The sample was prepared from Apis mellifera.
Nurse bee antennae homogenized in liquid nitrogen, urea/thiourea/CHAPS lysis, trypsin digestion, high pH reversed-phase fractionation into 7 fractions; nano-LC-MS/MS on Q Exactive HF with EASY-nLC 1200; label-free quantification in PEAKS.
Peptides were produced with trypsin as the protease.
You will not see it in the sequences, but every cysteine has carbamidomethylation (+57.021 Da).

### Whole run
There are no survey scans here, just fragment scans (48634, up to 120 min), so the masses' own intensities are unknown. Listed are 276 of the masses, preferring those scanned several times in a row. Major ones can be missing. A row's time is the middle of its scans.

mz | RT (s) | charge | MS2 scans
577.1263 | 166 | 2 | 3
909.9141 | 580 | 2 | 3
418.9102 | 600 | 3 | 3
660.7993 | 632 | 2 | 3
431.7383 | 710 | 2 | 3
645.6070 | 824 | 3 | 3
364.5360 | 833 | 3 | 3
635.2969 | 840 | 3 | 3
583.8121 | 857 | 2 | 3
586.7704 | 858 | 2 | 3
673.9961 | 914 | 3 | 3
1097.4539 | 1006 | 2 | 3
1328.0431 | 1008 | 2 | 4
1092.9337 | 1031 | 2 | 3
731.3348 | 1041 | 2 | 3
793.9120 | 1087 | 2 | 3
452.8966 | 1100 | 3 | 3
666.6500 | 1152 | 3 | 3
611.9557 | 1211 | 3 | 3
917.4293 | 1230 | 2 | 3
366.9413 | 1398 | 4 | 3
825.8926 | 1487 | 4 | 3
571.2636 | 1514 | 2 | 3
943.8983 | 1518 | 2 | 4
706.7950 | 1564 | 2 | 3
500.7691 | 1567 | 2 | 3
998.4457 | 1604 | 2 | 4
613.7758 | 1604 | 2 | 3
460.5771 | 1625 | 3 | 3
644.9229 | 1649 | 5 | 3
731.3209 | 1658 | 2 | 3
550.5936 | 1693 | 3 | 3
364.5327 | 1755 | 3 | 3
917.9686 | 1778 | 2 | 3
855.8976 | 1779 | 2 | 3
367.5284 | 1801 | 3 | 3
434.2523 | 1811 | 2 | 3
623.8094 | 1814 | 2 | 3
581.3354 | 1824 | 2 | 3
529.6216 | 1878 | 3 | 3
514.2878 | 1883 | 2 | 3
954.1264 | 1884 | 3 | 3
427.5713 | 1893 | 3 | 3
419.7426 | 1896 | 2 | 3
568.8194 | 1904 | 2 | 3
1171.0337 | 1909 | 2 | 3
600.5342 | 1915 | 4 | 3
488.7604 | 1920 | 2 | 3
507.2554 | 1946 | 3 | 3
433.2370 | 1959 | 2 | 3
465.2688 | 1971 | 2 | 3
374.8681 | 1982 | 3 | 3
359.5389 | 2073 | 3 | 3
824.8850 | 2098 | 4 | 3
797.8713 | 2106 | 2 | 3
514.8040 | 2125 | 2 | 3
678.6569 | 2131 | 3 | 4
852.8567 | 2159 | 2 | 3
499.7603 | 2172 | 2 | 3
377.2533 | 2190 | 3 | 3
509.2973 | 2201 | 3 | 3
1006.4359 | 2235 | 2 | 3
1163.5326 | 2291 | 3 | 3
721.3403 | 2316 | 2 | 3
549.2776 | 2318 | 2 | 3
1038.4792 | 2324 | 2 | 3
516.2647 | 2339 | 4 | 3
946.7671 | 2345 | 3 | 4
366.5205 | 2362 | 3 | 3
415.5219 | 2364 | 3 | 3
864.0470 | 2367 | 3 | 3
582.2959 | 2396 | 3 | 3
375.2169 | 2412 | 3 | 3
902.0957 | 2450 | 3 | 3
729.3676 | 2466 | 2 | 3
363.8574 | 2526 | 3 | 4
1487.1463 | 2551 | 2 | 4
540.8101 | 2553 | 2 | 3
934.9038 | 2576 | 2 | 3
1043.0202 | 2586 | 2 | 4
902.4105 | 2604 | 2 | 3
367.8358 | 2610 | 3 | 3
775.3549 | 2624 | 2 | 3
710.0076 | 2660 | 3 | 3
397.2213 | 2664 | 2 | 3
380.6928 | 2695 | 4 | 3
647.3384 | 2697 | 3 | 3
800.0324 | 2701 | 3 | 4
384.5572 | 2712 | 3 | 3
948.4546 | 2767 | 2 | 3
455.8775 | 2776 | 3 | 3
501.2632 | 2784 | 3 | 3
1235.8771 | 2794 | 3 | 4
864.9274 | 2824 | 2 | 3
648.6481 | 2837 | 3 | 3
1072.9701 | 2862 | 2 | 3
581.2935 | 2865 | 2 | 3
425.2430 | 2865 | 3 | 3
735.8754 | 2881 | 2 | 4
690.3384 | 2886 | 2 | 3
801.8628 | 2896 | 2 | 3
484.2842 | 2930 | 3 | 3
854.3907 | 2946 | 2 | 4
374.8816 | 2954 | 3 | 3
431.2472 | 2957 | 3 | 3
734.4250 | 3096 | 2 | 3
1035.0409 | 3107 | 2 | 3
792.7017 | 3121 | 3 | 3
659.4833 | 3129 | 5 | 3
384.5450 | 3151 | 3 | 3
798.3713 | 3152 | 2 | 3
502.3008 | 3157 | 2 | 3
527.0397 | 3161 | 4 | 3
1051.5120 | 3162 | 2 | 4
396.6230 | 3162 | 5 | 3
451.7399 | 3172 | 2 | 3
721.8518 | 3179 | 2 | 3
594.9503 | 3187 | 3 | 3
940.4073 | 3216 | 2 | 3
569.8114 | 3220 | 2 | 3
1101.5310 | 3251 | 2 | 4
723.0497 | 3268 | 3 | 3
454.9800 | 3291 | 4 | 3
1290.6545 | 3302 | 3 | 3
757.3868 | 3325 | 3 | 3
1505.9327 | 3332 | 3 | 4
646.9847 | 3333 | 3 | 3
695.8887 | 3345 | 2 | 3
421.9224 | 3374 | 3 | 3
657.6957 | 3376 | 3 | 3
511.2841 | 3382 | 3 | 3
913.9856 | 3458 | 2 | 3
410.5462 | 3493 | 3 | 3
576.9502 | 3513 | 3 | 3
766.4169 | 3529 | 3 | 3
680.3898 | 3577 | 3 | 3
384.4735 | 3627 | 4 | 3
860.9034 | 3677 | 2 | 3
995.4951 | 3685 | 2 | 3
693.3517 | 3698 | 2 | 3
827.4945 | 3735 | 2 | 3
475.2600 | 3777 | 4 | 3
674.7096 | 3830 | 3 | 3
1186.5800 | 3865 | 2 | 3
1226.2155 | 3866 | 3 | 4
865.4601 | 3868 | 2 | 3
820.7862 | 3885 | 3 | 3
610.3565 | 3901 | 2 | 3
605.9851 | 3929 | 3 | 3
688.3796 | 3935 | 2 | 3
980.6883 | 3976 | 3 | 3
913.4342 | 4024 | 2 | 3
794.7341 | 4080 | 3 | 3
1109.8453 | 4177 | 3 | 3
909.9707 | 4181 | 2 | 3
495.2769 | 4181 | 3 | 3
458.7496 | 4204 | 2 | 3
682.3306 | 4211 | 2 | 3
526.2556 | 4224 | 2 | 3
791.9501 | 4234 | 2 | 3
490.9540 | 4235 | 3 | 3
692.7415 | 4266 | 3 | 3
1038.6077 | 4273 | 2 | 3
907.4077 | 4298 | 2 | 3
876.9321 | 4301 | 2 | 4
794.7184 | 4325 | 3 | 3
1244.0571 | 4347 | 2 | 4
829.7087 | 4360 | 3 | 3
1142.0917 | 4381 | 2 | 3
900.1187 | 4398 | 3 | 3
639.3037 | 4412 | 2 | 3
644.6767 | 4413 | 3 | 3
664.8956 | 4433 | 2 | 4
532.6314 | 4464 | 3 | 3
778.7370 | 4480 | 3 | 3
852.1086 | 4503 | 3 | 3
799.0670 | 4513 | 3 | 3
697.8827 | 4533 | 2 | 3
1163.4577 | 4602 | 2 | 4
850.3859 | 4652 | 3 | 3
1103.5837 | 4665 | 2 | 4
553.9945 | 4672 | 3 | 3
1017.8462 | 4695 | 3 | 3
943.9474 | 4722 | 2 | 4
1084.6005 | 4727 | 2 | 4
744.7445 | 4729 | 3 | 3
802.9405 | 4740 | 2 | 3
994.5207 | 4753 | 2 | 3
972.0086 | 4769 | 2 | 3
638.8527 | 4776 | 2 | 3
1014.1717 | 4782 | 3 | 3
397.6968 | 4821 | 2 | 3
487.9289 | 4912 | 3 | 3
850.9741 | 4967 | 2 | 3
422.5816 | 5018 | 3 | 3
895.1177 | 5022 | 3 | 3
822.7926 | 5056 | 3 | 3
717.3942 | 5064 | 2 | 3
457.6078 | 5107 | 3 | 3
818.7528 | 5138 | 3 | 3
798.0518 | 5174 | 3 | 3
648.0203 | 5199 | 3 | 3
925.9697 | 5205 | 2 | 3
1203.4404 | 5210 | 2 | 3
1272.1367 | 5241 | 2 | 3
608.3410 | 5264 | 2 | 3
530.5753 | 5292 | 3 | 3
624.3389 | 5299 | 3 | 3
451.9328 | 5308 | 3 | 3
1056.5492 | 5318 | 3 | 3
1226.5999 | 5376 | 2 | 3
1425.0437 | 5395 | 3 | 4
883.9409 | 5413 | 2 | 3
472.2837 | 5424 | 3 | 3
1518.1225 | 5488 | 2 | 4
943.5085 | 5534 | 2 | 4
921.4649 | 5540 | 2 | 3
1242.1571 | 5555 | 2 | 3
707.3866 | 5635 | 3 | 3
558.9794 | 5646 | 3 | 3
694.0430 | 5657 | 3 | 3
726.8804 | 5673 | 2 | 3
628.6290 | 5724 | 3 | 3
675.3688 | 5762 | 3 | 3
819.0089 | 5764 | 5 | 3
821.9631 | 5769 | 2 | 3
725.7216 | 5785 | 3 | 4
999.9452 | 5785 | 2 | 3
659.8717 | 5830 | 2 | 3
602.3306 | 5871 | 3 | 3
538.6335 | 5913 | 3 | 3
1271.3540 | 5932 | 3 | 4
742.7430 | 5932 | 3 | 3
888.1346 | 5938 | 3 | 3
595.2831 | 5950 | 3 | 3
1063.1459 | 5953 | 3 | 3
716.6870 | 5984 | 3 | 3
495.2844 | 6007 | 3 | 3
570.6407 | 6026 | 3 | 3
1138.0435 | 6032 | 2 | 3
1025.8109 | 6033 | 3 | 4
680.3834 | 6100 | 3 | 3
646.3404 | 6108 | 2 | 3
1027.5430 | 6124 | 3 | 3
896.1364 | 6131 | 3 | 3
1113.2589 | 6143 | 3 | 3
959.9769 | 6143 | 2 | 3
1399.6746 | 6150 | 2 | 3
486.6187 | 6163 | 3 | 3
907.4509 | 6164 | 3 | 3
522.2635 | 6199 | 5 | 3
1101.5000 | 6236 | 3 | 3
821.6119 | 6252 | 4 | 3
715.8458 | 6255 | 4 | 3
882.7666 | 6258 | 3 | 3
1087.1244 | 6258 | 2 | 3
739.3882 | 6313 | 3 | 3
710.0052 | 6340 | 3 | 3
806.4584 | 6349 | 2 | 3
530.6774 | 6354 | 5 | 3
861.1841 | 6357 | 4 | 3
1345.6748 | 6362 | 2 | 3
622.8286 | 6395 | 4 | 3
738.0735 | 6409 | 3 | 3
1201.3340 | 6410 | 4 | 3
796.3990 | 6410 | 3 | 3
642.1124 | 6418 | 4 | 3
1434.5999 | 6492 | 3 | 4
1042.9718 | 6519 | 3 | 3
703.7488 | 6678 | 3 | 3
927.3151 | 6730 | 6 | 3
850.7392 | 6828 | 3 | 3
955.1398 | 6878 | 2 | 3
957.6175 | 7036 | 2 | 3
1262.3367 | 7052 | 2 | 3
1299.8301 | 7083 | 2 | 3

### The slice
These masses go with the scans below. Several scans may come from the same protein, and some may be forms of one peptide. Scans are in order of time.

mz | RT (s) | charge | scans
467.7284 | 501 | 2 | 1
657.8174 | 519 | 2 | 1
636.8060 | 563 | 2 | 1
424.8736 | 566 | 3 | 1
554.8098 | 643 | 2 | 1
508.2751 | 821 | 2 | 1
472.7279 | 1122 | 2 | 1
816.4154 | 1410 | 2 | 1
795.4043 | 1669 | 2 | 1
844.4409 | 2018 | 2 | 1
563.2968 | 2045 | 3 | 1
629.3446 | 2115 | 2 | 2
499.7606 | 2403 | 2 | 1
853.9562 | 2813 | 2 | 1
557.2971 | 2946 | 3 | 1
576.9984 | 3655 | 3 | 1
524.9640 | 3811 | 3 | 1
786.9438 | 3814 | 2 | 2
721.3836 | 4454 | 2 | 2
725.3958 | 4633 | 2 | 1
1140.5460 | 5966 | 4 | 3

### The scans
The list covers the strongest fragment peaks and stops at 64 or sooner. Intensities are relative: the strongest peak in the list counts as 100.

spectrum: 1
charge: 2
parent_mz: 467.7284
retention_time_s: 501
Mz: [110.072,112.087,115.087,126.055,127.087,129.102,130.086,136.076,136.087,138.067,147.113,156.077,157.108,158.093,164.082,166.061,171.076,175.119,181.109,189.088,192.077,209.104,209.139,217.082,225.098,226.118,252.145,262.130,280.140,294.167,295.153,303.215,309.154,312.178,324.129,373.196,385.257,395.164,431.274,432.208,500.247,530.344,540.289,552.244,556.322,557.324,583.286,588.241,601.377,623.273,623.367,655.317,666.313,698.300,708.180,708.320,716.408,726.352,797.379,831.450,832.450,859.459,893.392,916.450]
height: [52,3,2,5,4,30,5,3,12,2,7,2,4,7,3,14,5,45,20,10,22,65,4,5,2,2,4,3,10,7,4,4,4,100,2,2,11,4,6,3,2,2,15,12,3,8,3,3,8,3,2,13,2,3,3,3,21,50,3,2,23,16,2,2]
Peptide call: AHADLDHR, 99%
Protein: Kinectin isoform X1 (LOC409414, A0A7M7L2R2)
Fragment ions:
110.07	imm. H
112.09	imm. R-NH3
157.11	y1-H2O
158.09	y1-NH3
175.12	y1
181.11	a2
209.10	b2
252.15	a3
262.13	b3-H2O
280.14	b3
294.17	y2-H2O
295.15	y2-NH3
312.18	y2
324.13	internal-HAD
395.16	b4
432.21	y7++
540.29	y4
623.27	b6
655.32	y5
726.35	y6

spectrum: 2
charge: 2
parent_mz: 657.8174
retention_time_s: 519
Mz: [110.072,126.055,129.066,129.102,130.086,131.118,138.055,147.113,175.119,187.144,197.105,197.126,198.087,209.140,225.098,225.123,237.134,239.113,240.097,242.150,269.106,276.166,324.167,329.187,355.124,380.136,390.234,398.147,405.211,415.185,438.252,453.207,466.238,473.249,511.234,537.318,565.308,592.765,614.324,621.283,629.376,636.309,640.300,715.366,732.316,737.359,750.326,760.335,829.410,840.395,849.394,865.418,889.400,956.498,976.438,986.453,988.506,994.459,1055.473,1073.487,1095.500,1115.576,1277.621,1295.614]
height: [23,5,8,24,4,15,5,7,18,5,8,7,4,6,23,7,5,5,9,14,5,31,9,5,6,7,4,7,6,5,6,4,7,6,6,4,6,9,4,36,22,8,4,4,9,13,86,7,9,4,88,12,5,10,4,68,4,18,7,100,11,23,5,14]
Peptide call: LQSHVESEETR, 99%
Protein: Kinectin isoform X1 (LOC409414, A0A7M7L2R2)
Fragment ions:
110.07	imm. H
175.12	y1
209.14	internal-HV-CO
225.10	internal-SH
225.12	b2-NH3
237.13	internal-HV
242.15	b2
276.17	y2
324.17	internal-SHV
405.21	y3
453.21	internal-SHVE
466.24	b4
511.23	b9-H2O++
565.31	b5
592.77	y10-NH3++
621.28	y5
732.32	y6-H2O
750.33	y6
849.39	y7
986.45	y8
1055.47	y9-H2O
1073.49	y9

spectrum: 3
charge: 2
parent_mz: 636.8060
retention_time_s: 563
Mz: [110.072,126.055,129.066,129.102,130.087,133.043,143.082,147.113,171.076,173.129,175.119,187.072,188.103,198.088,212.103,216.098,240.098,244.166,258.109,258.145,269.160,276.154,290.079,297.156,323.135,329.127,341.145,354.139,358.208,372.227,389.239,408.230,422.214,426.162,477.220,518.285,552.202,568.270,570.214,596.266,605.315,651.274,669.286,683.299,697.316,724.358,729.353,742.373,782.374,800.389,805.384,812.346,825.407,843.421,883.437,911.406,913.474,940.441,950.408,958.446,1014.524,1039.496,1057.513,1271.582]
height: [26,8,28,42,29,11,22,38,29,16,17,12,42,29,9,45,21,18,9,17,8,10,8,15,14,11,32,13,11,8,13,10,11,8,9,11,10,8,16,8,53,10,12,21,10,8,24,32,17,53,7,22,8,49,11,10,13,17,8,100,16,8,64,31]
Peptide call: NTVDTHSELEK, 99%
Protein: Kinectin isoform X1 (LOC409414, A0A7M7L2R2)
Fragment ions:
110.07	imm. H
129.10	y1-H2O
130.09	y1-NH3
147.11	y1
188.10	a2
198.09	b2-H2O
216.10	b2
258.15	y2-H2O
276.15	y2
297.16	b3-H2O
354.14	internal-DTH
389.24	y3
422.21	y7++
518.29	y4
605.32	y5
651.27	b6-NH3
724.36	y6-H2O
742.37	y6
825.41	y7-H2O
843.42	y7
940.44	y8-H2O
958.45	y8
1057.51	y9

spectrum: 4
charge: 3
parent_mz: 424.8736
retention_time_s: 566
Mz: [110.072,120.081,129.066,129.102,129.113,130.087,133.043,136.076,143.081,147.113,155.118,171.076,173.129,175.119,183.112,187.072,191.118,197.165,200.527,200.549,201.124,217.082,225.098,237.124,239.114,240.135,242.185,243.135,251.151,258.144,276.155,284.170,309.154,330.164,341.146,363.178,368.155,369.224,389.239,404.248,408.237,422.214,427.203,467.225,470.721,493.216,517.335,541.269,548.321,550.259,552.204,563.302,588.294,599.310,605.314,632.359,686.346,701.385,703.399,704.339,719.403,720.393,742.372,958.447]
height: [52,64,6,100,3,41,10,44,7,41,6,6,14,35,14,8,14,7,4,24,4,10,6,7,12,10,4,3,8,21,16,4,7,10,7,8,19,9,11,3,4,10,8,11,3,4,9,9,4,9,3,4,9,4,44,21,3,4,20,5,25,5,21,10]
Same neutral mass as scan 3, at another charge and at about the same time. Shared peaks include scan 3's y1, y2, y3, y5, y6, y7++ and y8.
Peptide call: NTVDTHSELEK, 99%
Protein: Kinectin isoform X1 (LOC409414, A0A7M7L2R2)
Fragment ions:
110.07	imm. H
129.10	y1-H2O
130.09	y1-NH3
147.11	y1
258.14	y2-H2O
276.16	y2
330.16	internal-SEL
363.18	y6-NH3++
389.24	y3
422.21	y7++
467.23	internal-HSEL
470.72	y8-H2O++
605.31	y5
742.37	y6
958.45	y8

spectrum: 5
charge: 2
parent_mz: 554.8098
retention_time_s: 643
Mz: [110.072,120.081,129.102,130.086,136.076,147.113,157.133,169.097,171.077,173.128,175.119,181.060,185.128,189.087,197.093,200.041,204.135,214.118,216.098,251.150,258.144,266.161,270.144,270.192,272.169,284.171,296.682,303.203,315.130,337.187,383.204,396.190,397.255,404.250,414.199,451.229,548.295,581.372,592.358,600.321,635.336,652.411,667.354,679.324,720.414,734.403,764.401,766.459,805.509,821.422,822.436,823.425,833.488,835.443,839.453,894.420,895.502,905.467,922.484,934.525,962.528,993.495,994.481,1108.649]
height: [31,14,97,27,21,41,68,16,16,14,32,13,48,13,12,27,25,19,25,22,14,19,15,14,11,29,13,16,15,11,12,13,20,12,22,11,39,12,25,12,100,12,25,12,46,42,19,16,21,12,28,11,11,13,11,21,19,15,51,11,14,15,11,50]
Peptide call: VNENAAIIHK, 99%
Protein: Kinectin isoform X1 (LOC409414, A0A7M7L2R2)
Fragment ions:
110.07	imm. H
129.10	y1-H2O
130.09	y1-NH3
147.11	y1
197.09	b2-NH3
214.12	b2
266.16	y2-H2O
284.17	y2
397.26	y3
581.37	y5
652.41	y6
766.46	y7
895.50	y8

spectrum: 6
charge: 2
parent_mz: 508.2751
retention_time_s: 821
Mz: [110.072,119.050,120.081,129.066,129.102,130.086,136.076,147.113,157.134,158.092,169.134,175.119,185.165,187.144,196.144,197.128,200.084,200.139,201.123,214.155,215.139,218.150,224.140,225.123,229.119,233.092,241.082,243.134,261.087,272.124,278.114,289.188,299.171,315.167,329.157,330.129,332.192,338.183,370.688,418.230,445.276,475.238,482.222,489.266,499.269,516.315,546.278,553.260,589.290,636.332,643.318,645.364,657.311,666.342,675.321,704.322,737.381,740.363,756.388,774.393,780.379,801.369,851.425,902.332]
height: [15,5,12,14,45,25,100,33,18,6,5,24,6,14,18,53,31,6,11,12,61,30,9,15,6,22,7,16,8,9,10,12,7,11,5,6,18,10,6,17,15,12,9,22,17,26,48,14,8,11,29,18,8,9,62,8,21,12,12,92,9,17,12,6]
Peptide call: QLEEALNAK, 99%
Protein: Kinectin isoform X1 (LOC409414, A0A7M7L2R2)
Fragment ions:
129.10	y1-H2O
130.09	y1-NH3
147.11	y1
200.14	y2-H2O
201.12	y2-NH3
214.16	a2
218.15	y2
224.14	b2-H2O
225.12	b2-NH3
299.17	internal-ALN
315.17	y3-NH3
330.13	internal-EEA
332.19	y3
445.28	y4
482.22	b4-H2O
499.27	precursor-H2O++
516.32	y5
553.26	b5-H2O
645.36	y6
666.34	b6-H2O
756.39	y7-H2O
774.39	y7
780.38	b7-H2O
851.43	b8-H2O
Apparently also in the isolation window: YNTFAEAAK/2 at m/z 507.75, with b2 278.11, y3 289.19, y4 418.23, y5 489.27, y6 636.33, y7 737.38

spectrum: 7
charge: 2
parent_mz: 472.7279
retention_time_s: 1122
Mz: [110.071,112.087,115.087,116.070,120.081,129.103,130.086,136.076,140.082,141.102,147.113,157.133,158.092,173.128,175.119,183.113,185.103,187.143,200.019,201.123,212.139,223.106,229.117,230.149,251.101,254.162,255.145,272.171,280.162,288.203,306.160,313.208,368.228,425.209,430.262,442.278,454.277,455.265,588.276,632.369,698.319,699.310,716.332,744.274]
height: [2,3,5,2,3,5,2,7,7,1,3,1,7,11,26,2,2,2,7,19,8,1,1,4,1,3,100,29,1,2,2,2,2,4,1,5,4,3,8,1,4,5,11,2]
Peptide call: DIQYSYR, 98%
Protein: ABC transporter G family member 20 isoform X1 (409666, A0A7M7GVD2)
Fragment ions:
112.09	imm. R-NH3
136.08	imm. Y
158.09	y1-NH3
175.12	y1
201.12	a2
229.12	b2
425.21	y3
588.28	y4
698.32	y5-H2O
699.31	y5-NH3
716.33	y5

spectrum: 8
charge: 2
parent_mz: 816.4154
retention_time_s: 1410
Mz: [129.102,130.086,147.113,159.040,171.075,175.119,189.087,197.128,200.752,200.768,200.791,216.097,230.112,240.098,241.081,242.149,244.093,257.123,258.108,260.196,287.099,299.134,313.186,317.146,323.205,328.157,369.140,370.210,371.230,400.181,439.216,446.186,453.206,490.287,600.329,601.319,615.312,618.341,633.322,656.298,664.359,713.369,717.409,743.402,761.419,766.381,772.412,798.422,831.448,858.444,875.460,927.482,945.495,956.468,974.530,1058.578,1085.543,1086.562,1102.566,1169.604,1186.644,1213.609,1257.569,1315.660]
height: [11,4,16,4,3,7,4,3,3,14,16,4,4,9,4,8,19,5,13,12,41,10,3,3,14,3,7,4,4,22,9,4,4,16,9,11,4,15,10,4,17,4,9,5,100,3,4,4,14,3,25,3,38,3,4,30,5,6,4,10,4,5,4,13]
Peptide call: TSQEQLNNVQTELK, 99%
Protein: Kinectin isoform X1 (LOC409414, A0A7M7L2R2)
Fragment ions:
129.10	y1-H2O
130.09	y1-NH3
147.11	y1
171.08	b2-H2O
189.09	b2
260.20	y2
299.13	b3-H2O
317.15	b3
371.23	y3-H2O
446.19	b4
490.29	y4
600.33	y5-H2O
601.32	y5-NH3
618.34	y5
713.37	y12-H2O++
717.41	y6
831.45	y7
927.48	y8-H2O
945.50	y8
1058.58	y9
1169.60	y10-NH3
1186.64	y10
1315.66	y11

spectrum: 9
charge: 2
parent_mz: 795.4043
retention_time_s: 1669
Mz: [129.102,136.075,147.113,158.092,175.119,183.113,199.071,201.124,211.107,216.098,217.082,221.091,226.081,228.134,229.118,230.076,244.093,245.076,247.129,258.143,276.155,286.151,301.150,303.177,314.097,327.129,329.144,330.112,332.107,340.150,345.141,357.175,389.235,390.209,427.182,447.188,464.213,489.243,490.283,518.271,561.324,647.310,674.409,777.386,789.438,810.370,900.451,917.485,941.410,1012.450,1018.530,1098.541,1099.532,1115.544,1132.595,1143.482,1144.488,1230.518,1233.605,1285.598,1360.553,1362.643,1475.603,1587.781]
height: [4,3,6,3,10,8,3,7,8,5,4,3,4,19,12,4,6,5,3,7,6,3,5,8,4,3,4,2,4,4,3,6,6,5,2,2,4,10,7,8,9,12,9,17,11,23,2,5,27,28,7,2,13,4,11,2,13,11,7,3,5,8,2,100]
Peptide call: LNETNTQDLATLEK, 99%
Protein: Kinectin isoform X1 (LOC409414, A0A7M7L2R2)
Fragment ions:
129.10	y1-H2O
147.11	y1
211.11	b2-NH3
228.13	b2
258.14	y2-H2O
276.16	y2
327.13	internal-NET-H2O
340.15	b3-NH3
345.14	internal-NET
357.18	b3
389.24	y3
490.28	y4
561.32	y5
674.41	y6
789.44	y7
900.45	y8-NH3
917.49	y8
1012.45	b9-NH3
1018.53	y9
1115.54	y10-NH3
1132.60	y10
Apparently also in the isolation window: LDESMAMYEQSQR/2 at m/z 794.34, with y1 175.12, b2 229.12, y2 303.18, y3 390.21, y4 518.27, y5 647.31, y6 810.37, y7 941.41, y10 1230.52

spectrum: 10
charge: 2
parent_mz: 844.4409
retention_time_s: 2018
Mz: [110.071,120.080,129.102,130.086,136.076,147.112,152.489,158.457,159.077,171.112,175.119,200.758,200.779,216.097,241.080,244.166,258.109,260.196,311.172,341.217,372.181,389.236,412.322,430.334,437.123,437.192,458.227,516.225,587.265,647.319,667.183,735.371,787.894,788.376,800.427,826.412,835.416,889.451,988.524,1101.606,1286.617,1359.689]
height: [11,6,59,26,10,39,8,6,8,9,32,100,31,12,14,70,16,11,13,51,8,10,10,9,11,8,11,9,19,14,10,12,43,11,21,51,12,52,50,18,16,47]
Peptide call: ISQEELVNKEEELK, 99%
Protein: Kinectin isoform X1 (LOC409414, A0A7M7L2R2)
Fragment ions:
129.10	y1-H2O
130.09	y1-NH3
147.11	y1
260.20	y2
311.17	b3-H2O
389.24	y3
458.23	b4
516.23	internal-KEEE
587.27	b5
647.32	y5
735.37	y12-H2O++
787.89	y13++
889.45	y7
988.52	y8
1101.61	y9
1359.69	y11

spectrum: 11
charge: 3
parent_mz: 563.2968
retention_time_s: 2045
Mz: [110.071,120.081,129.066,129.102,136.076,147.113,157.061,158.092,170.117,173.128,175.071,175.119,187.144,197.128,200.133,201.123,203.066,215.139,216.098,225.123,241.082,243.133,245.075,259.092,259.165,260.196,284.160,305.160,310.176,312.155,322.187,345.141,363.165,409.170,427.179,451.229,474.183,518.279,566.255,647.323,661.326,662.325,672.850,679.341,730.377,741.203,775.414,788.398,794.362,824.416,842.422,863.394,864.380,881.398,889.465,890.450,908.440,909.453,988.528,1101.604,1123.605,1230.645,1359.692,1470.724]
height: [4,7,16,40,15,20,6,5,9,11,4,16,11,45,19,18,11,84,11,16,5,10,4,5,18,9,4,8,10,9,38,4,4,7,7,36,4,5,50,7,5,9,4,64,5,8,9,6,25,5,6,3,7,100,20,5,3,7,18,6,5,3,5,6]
Same neutral mass as scan 10, at another charge and at about the same time. Shared peaks include scan 10's y1, y2, y5, y7, y8, y9 and y11.
Peptide call: ISQEELVNKEEELK, 99%
Protein: Kinectin isoform X1 (LOC409414, A0A7M7L2R2)
Fragment ions:
129.10	y1-H2O
147.11	y1
173.13	a2
201.12	b2
260.20	y2
312.16	b3-NH3
518.28	y4
647.32	y5
775.41	y6
889.47	y7
988.53	y8
1101.60	y9
1230.65	y10
1359.69	y11
1470.72	y12-NH3

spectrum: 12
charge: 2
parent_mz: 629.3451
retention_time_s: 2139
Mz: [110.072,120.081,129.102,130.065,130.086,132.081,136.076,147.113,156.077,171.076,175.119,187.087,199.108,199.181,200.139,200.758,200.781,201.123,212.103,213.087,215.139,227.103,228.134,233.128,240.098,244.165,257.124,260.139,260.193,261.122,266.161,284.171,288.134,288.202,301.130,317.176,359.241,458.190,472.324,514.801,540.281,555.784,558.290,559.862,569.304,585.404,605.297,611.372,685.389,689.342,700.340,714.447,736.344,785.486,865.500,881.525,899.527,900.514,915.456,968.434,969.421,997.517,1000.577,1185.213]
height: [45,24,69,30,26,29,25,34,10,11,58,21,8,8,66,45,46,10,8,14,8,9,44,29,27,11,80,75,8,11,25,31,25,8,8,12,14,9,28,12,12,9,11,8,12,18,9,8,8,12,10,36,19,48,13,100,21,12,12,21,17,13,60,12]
Peptide call: EQTNAELLALR, 99%
Protein: Kinectin isoform X1 (LOC409414, A0A7M7L2R2)
Fragment ions:
175.12	y1
240.10	b2-H2O
288.20	y2
359.24	y3
472.32	y4
585.40	y5
714.45	y6
785.49	y7
881.53	y8-H2O
899.53	y8
1000.58	y9

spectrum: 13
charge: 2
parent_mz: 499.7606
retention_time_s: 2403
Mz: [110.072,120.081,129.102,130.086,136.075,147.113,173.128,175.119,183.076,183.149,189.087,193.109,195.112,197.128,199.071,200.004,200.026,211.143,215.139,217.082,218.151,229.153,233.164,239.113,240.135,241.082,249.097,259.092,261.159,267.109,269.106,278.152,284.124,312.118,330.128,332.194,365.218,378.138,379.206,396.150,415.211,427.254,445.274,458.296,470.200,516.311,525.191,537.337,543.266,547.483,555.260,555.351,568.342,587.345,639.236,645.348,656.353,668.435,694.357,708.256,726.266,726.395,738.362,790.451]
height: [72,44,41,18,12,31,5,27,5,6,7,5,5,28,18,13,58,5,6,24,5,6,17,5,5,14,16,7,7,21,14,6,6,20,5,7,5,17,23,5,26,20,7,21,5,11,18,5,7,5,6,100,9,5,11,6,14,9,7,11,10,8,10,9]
Compared with scan 6, this peptide measures about 17.03 Da lighter. Shared peaks include that scan's y1, y2, y3, y4 and y5.
Peptide call: [Gln->pyro-Glu]-QLEEALNAK, 90%
Protein: Kinectin isoform X1 (LOC409414, A0A7M7L2R2)
Fragment ions:
129.10	y1-H2O
130.09	y1-NH3
147.11	y1
197.13	a2
218.15	y2
332.19	y3
445.27	y4
516.31	y5
645.35	y6

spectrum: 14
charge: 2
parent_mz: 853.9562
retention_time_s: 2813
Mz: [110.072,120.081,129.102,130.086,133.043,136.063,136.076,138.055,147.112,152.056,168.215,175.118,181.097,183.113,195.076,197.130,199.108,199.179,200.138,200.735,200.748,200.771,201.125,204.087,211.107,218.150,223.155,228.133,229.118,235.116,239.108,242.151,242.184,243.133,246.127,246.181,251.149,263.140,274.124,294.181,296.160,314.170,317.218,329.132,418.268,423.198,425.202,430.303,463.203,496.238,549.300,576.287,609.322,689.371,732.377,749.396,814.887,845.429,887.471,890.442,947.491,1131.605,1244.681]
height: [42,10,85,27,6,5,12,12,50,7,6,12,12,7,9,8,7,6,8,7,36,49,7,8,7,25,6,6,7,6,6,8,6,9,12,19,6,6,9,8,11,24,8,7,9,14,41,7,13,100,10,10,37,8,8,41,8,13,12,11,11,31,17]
Peptide call: NPNHILQNLNMTVAK, 99%
Protein: ABC transporter G family member 20 isoform X1 (409666, A0A7M7GVD2)
Fragment ions:
110.07	imm. H
129.10	y1-H2O
130.09	y1-NH3
147.11	y1
195.08	b2-NH3
200.14	y2-H2O
201.13	y2-NH3
218.15	y2
317.22	y3
418.27	y4
463.20	b4
549.30	y5
576.29	b5
689.37	b6
845.43	precursor-NH3++
1131.61	y10
1244.68	y11

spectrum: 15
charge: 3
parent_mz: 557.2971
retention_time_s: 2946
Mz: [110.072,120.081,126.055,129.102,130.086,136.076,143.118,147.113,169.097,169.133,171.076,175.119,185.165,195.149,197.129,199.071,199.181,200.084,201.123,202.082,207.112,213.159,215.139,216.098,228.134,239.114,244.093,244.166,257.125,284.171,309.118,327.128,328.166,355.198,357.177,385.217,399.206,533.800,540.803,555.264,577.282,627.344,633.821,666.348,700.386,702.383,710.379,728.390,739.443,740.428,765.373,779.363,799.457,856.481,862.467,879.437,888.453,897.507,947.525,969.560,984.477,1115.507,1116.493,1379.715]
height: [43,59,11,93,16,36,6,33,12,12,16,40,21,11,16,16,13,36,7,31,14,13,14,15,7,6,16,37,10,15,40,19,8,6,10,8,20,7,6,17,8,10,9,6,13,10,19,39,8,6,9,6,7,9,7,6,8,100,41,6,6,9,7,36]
Peptide call: ESQLNELKTELTHK, 99%
Protein: Kinectin isoform X1 (LOC409414, A0A7M7L2R2)
Fragment ions:
110.07	imm. H
129.10	y1-H2O
130.09	y1-NH3
147.11	y1
199.07	b2-H2O
284.17	y2
327.13	b3-H2O
385.22	y3
540.80	y9-H2O++
627.34	y5
710.38	y6-H2O
728.39	y6
856.48	y7
969.56	y8

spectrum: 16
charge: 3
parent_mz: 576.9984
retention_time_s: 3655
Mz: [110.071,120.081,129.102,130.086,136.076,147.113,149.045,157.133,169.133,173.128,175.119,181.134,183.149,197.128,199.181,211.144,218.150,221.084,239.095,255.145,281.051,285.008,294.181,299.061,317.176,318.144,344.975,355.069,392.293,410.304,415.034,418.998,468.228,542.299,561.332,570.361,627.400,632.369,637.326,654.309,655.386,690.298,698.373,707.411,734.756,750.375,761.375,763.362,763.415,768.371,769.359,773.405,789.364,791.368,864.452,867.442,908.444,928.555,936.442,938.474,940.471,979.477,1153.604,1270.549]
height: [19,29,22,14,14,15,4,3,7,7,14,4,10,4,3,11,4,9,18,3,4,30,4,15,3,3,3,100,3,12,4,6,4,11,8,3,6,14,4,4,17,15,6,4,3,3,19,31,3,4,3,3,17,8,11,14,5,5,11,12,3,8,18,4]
Peptide call: RISQGLPLTMATTALR, 90%
Protein: ABC transporter G family member 20 isoform X1 (409666, A0A7M7GVD2)
Fragment ions:
175.12	y1
542.30	b5
561.33	y5
632.37	y6
655.39	b6
763.42	y7
864.45	y8

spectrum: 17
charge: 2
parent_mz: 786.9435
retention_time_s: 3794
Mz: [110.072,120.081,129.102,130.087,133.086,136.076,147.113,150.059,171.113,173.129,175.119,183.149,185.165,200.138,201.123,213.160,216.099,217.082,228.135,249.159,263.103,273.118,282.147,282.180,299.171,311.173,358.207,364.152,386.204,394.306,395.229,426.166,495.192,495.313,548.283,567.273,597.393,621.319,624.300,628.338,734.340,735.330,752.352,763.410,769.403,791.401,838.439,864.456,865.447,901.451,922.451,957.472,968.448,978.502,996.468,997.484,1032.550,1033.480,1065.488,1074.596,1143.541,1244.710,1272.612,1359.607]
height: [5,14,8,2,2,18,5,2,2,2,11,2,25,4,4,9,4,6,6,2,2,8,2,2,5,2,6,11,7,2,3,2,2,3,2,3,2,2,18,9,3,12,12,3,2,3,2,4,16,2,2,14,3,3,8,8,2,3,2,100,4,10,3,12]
Compared with scan 16, the neutral mass is about 156.10 Da lighter. Shared peaks include scan 16's y1, y7 and y8. Moved by the same mass: scan 16's b5 to 386.20 (b4 here).
Peptide call: ISQGLPLTMATTALR, 99%
Protein: ABC transporter G family member 20 isoform X1 (409666, A0A7M7GVD2)
Fragment ions:
173.13	a2
175.12	y1
201.12	b2
273.12	internal-SQG
299.17	internal-QGL
311.17	b3-H2O
358.21	a4
386.20	b4
763.41	y7
864.46	y8
1074.60	y10
1244.71	y12

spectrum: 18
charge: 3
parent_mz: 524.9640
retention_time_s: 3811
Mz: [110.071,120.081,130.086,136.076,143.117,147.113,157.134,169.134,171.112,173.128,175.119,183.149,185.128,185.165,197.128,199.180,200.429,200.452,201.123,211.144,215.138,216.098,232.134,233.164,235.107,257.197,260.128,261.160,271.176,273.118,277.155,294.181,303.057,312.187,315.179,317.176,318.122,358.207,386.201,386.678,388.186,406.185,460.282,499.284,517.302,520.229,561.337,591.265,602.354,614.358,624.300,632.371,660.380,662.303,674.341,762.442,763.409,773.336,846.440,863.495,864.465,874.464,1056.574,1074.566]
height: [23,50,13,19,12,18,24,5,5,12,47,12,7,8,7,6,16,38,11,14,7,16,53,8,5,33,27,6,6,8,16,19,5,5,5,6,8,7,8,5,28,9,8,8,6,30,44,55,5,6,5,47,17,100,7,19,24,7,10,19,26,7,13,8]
The same neutral mass as scan 17, in a different charge state and at about the same time. The peaks in common include scan 17's b2, b4, y1, y7 and y8.
Peptide call: ISQGLPLTMATTALR, 99%
Protein: ABC transporter G family member 20 isoform X1 (409666, A0A7M7GVD2)
Fragment ions:
173.13	a2
175.12	y1
201.12	b2
271.18	y2-NH3
273.12	internal-SQG
358.21	a4
386.20	b4
460.28	y4
499.28	b5
561.34	y5
614.36	y6-H2O
632.37	y6
763.41	y7
846.44	y8-H2O
864.47	y8
1056.57	y10-H2O

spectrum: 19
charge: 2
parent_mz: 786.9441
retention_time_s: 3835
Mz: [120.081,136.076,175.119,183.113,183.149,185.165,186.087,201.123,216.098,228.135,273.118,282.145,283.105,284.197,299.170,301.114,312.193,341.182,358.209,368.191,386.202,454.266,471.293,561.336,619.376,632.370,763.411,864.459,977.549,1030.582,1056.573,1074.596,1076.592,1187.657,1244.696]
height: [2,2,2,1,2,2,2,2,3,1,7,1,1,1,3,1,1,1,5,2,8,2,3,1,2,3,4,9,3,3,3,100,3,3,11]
Same precursor as scan 17. Shared peaks include that scan's b2, b4, y1, y7, y8, y10 and y12.
Peptide call: ISQGLPLTMATTALR, 99%
Protein: ABC transporter G family member 20 isoform X1 (409666, A0A7M7GVD2)
Fragment ions:
175.12	y1
183.11	b2-H2O
186.09	internal-QG
201.12	b2
216.10	internal-SQ
273.12	internal-SQG
299.17	internal-QGL
312.19	internal-PLT
358.21	a4
368.19	b4-H2O
386.20	b4
561.34	y5
632.37	y6
763.41	y7
864.46	y8
977.55	y9
1056.57	y10-H2O
1074.60	y10
1244.70	y12

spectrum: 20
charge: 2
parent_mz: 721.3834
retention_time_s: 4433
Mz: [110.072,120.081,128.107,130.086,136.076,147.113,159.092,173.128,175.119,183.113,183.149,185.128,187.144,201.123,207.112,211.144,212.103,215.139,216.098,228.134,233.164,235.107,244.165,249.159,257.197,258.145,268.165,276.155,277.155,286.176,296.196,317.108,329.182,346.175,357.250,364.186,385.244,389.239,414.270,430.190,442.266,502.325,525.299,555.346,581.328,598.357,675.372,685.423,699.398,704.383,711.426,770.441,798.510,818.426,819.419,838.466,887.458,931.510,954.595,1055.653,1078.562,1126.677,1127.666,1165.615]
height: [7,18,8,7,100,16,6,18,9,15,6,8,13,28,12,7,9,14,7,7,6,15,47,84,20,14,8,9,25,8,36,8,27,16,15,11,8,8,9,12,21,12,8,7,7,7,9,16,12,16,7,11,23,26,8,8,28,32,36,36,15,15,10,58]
Peptide call: YLSFLNSDLIEK, 99%
Protein: ABC transporter G family member 20 isoform X1 (409666, A0A7M7GVD2)
Fragment ions:
120.08	imm. F
130.09	y1-NH3
136.08	imm. Y
147.11	y1
207.11	internal-SF-CO
228.13	internal-LN
235.11	internal-SF
249.16	a2
258.15	y2-H2O
276.16	y2
277.16	b2
317.11	internal-NSD
346.18	b3-H2O
364.19	b3
389.24	y3
430.19	internal-LNSD
502.33	y4
704.38	y6
818.43	y7
931.51	y8
1165.62	y10
Apparently also in the isolation window: VTIATGVITNILPK/2 at m/z 720.45, with b2 201.12, y2 244.17, y3 357.25, b4 385.24, y6 685.42, y7 798.51, y9 954.60, y10 1055.65, y11 1126.68

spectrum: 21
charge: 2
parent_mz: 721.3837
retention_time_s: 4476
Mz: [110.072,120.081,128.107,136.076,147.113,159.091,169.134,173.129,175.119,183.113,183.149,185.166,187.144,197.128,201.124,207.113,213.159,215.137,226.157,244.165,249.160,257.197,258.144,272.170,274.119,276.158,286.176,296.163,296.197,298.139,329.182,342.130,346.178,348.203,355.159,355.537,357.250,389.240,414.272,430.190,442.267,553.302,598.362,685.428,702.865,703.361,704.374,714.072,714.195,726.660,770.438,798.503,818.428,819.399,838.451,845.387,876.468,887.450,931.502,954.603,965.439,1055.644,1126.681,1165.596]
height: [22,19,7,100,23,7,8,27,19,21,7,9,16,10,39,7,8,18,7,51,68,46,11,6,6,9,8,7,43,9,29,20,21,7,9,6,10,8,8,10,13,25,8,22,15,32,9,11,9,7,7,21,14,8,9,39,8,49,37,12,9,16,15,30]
Same precursor as scan 20. Shared peaks include that scan's y1, y2, y3, y6, y7, y8 and y10.
Peptide call: YLSFLNSDLIEK, 99%
Protein: ABC transporter G family member 20 isoform X1 (409666, A0A7M7GVD2)
Fragment ions:
120.08	imm. F
136.08	imm. Y
147.11	y1
249.16	a2
258.14	y2-H2O
276.16	y2
346.18	b3-H2O
389.24	y3
704.37	y6
818.43	y7
931.50	y8
1165.60	y10
Apparently also in the isolation window: VTIATGVITNILPK/2 at m/z 720.45, with b2 201.12, y2 244.17, y3 357.25, y6 685.43, y9 954.60, y10 1055.64, y11 1126.68

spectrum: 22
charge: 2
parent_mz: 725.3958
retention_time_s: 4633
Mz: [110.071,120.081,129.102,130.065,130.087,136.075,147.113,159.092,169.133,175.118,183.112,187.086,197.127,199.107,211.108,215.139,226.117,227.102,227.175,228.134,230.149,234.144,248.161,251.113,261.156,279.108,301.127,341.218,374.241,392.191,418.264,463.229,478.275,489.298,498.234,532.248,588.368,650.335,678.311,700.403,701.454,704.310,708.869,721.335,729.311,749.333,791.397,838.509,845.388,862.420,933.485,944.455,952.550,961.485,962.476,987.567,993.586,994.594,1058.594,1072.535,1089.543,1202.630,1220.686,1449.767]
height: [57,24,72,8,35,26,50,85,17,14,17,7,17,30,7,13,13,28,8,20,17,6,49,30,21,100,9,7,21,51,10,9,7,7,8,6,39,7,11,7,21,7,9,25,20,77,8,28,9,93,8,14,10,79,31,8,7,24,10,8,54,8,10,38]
Peptide call: [Gln->pyro-Glu]-QSIWNHLVQITK, 99%
Protein: ABC transporter G family member 20 isoform X1 (409666, A0A7M7GVD2)
Fragment ions:
110.07	imm. H
129.10	y1-H2O
130.09	y1-NH3
147.11	y1
159.09	imm. W
197.13	internal-IT-H2O
215.14	internal-IT
228.13	internal-VQ
230.15	y2-H2O
248.16	y2
301.13	internal-WN
341.22	internal-LVQ
478.28	internal-HLVQ
489.30	y4
498.23	b4
588.37	y5
701.45	y6
721.34	a6
749.33	b6
838.51	y7
845.39	b7-NH3
862.42	b7
933.49	a8
944.46	b8-NH3
952.55	y8
961.49	b8
1089.54	b9
1202.63	b10

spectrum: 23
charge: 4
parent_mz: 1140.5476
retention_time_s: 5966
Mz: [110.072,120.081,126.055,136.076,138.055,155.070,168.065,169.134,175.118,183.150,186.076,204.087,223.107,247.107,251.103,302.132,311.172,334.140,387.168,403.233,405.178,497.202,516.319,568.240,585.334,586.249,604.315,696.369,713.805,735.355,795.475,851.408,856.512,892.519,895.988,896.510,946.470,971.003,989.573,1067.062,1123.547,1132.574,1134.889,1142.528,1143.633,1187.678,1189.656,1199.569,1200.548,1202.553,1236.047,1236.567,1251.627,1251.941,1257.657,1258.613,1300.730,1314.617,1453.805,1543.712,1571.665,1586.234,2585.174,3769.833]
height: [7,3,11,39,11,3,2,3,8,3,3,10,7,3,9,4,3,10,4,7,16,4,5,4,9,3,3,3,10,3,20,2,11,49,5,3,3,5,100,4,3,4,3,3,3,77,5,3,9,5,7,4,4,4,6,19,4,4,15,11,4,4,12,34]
Peptide call: unidentified

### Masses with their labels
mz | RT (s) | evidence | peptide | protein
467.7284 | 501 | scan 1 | AHADLDHR | Kinectin isoform X1 (A0A7M7L2R2)
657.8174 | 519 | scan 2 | LQSHVESEETR | Kinectin isoform X1 (A0A7M7L2R2)
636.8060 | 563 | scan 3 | NTVDTHSELEK | Kinectin isoform X1 (A0A7M7L2R2)
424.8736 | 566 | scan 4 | NTVDTHSELEK | Kinectin isoform X1 (A0A7M7L2R2)
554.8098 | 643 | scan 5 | VNENAAIIHK | Kinectin isoform X1 (A0A7M7L2R2)
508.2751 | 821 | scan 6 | QLEEALNAK | Kinectin isoform X1 (A0A7M7L2R2)
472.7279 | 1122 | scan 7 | DIQYSYR | ABC transporter G family member 20 isoform X1 (A0A7M7GVD2)
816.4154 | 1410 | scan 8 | TSQEQLNNVQTELK | Kinectin isoform X1 (A0A7M7L2R2)
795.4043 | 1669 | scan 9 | LNETNTQDLATLEK | Kinectin isoform X1 (A0A7M7L2R2)
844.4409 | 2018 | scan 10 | ISQEELVNKEEELK | Kinectin isoform X1 (A0A7M7L2R2)
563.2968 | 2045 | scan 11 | ISQEELVNKEEELK | Kinectin isoform X1 (A0A7M7L2R2)
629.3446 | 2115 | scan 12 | EQTNAELLALR | Kinectin isoform X1 (A0A7M7L2R2)
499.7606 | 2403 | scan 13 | [Gln->pyro-Glu]-QLEEALNAK | Kinectin isoform X1 (A0A7M7L2R2)
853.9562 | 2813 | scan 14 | NPNHILQNLNMTVAK | ABC transporter G family member 20 isoform X1 (A0A7M7GVD2)
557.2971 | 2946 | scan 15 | ESQLNELKTELTHK | Kinectin isoform X1 (A0A7M7L2R2)
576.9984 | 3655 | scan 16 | RISQGLPLTMATTALR | ABC transporter G family member 20 isoform X1 (A0A7M7GVD2)
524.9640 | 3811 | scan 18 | ISQGLPLTMATTALR | ABC transporter G family member 20 isoform X1 (A0A7M7GVD2)
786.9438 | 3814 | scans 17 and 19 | ISQGLPLTMATTALR | ABC transporter G family member 20 isoform X1 (A0A7M7GVD2)
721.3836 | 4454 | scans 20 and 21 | YLSFLNSDLIEK | ABC transporter G family member 20 isoform X1 (A0A7M7GVD2)
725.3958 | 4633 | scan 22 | [Gln->pyro-Glu]-QSIWNHLVQITK | ABC transporter G family member 20 isoform X1 (A0A7M7GVD2)
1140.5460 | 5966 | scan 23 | unassigned | -

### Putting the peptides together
- Scans 1, 2, 3, 4, 5, 6, 8, 9, 10, 11, 12, 13 and 15: 10 peptides of Kinectin isoform X1 (LOC409414, A0A7M7L2R2). These scans cover residues 373-381, 417-426, 536-543, 626-653, 831-844, 968-978, 1004-1014, 1065-1075 and 1080-1093 of its 1272 residues.
- Scans 7, 14, 16, 17, 18, 19, 20, 21 and 22: 6 peptides of ABC transporter G family member 20 isoform X1 (409666, A0A7M7GVD2). These scans cover residues 81-95, 238-249, 478-489, 559-565 and 743-758 of its 799 residues.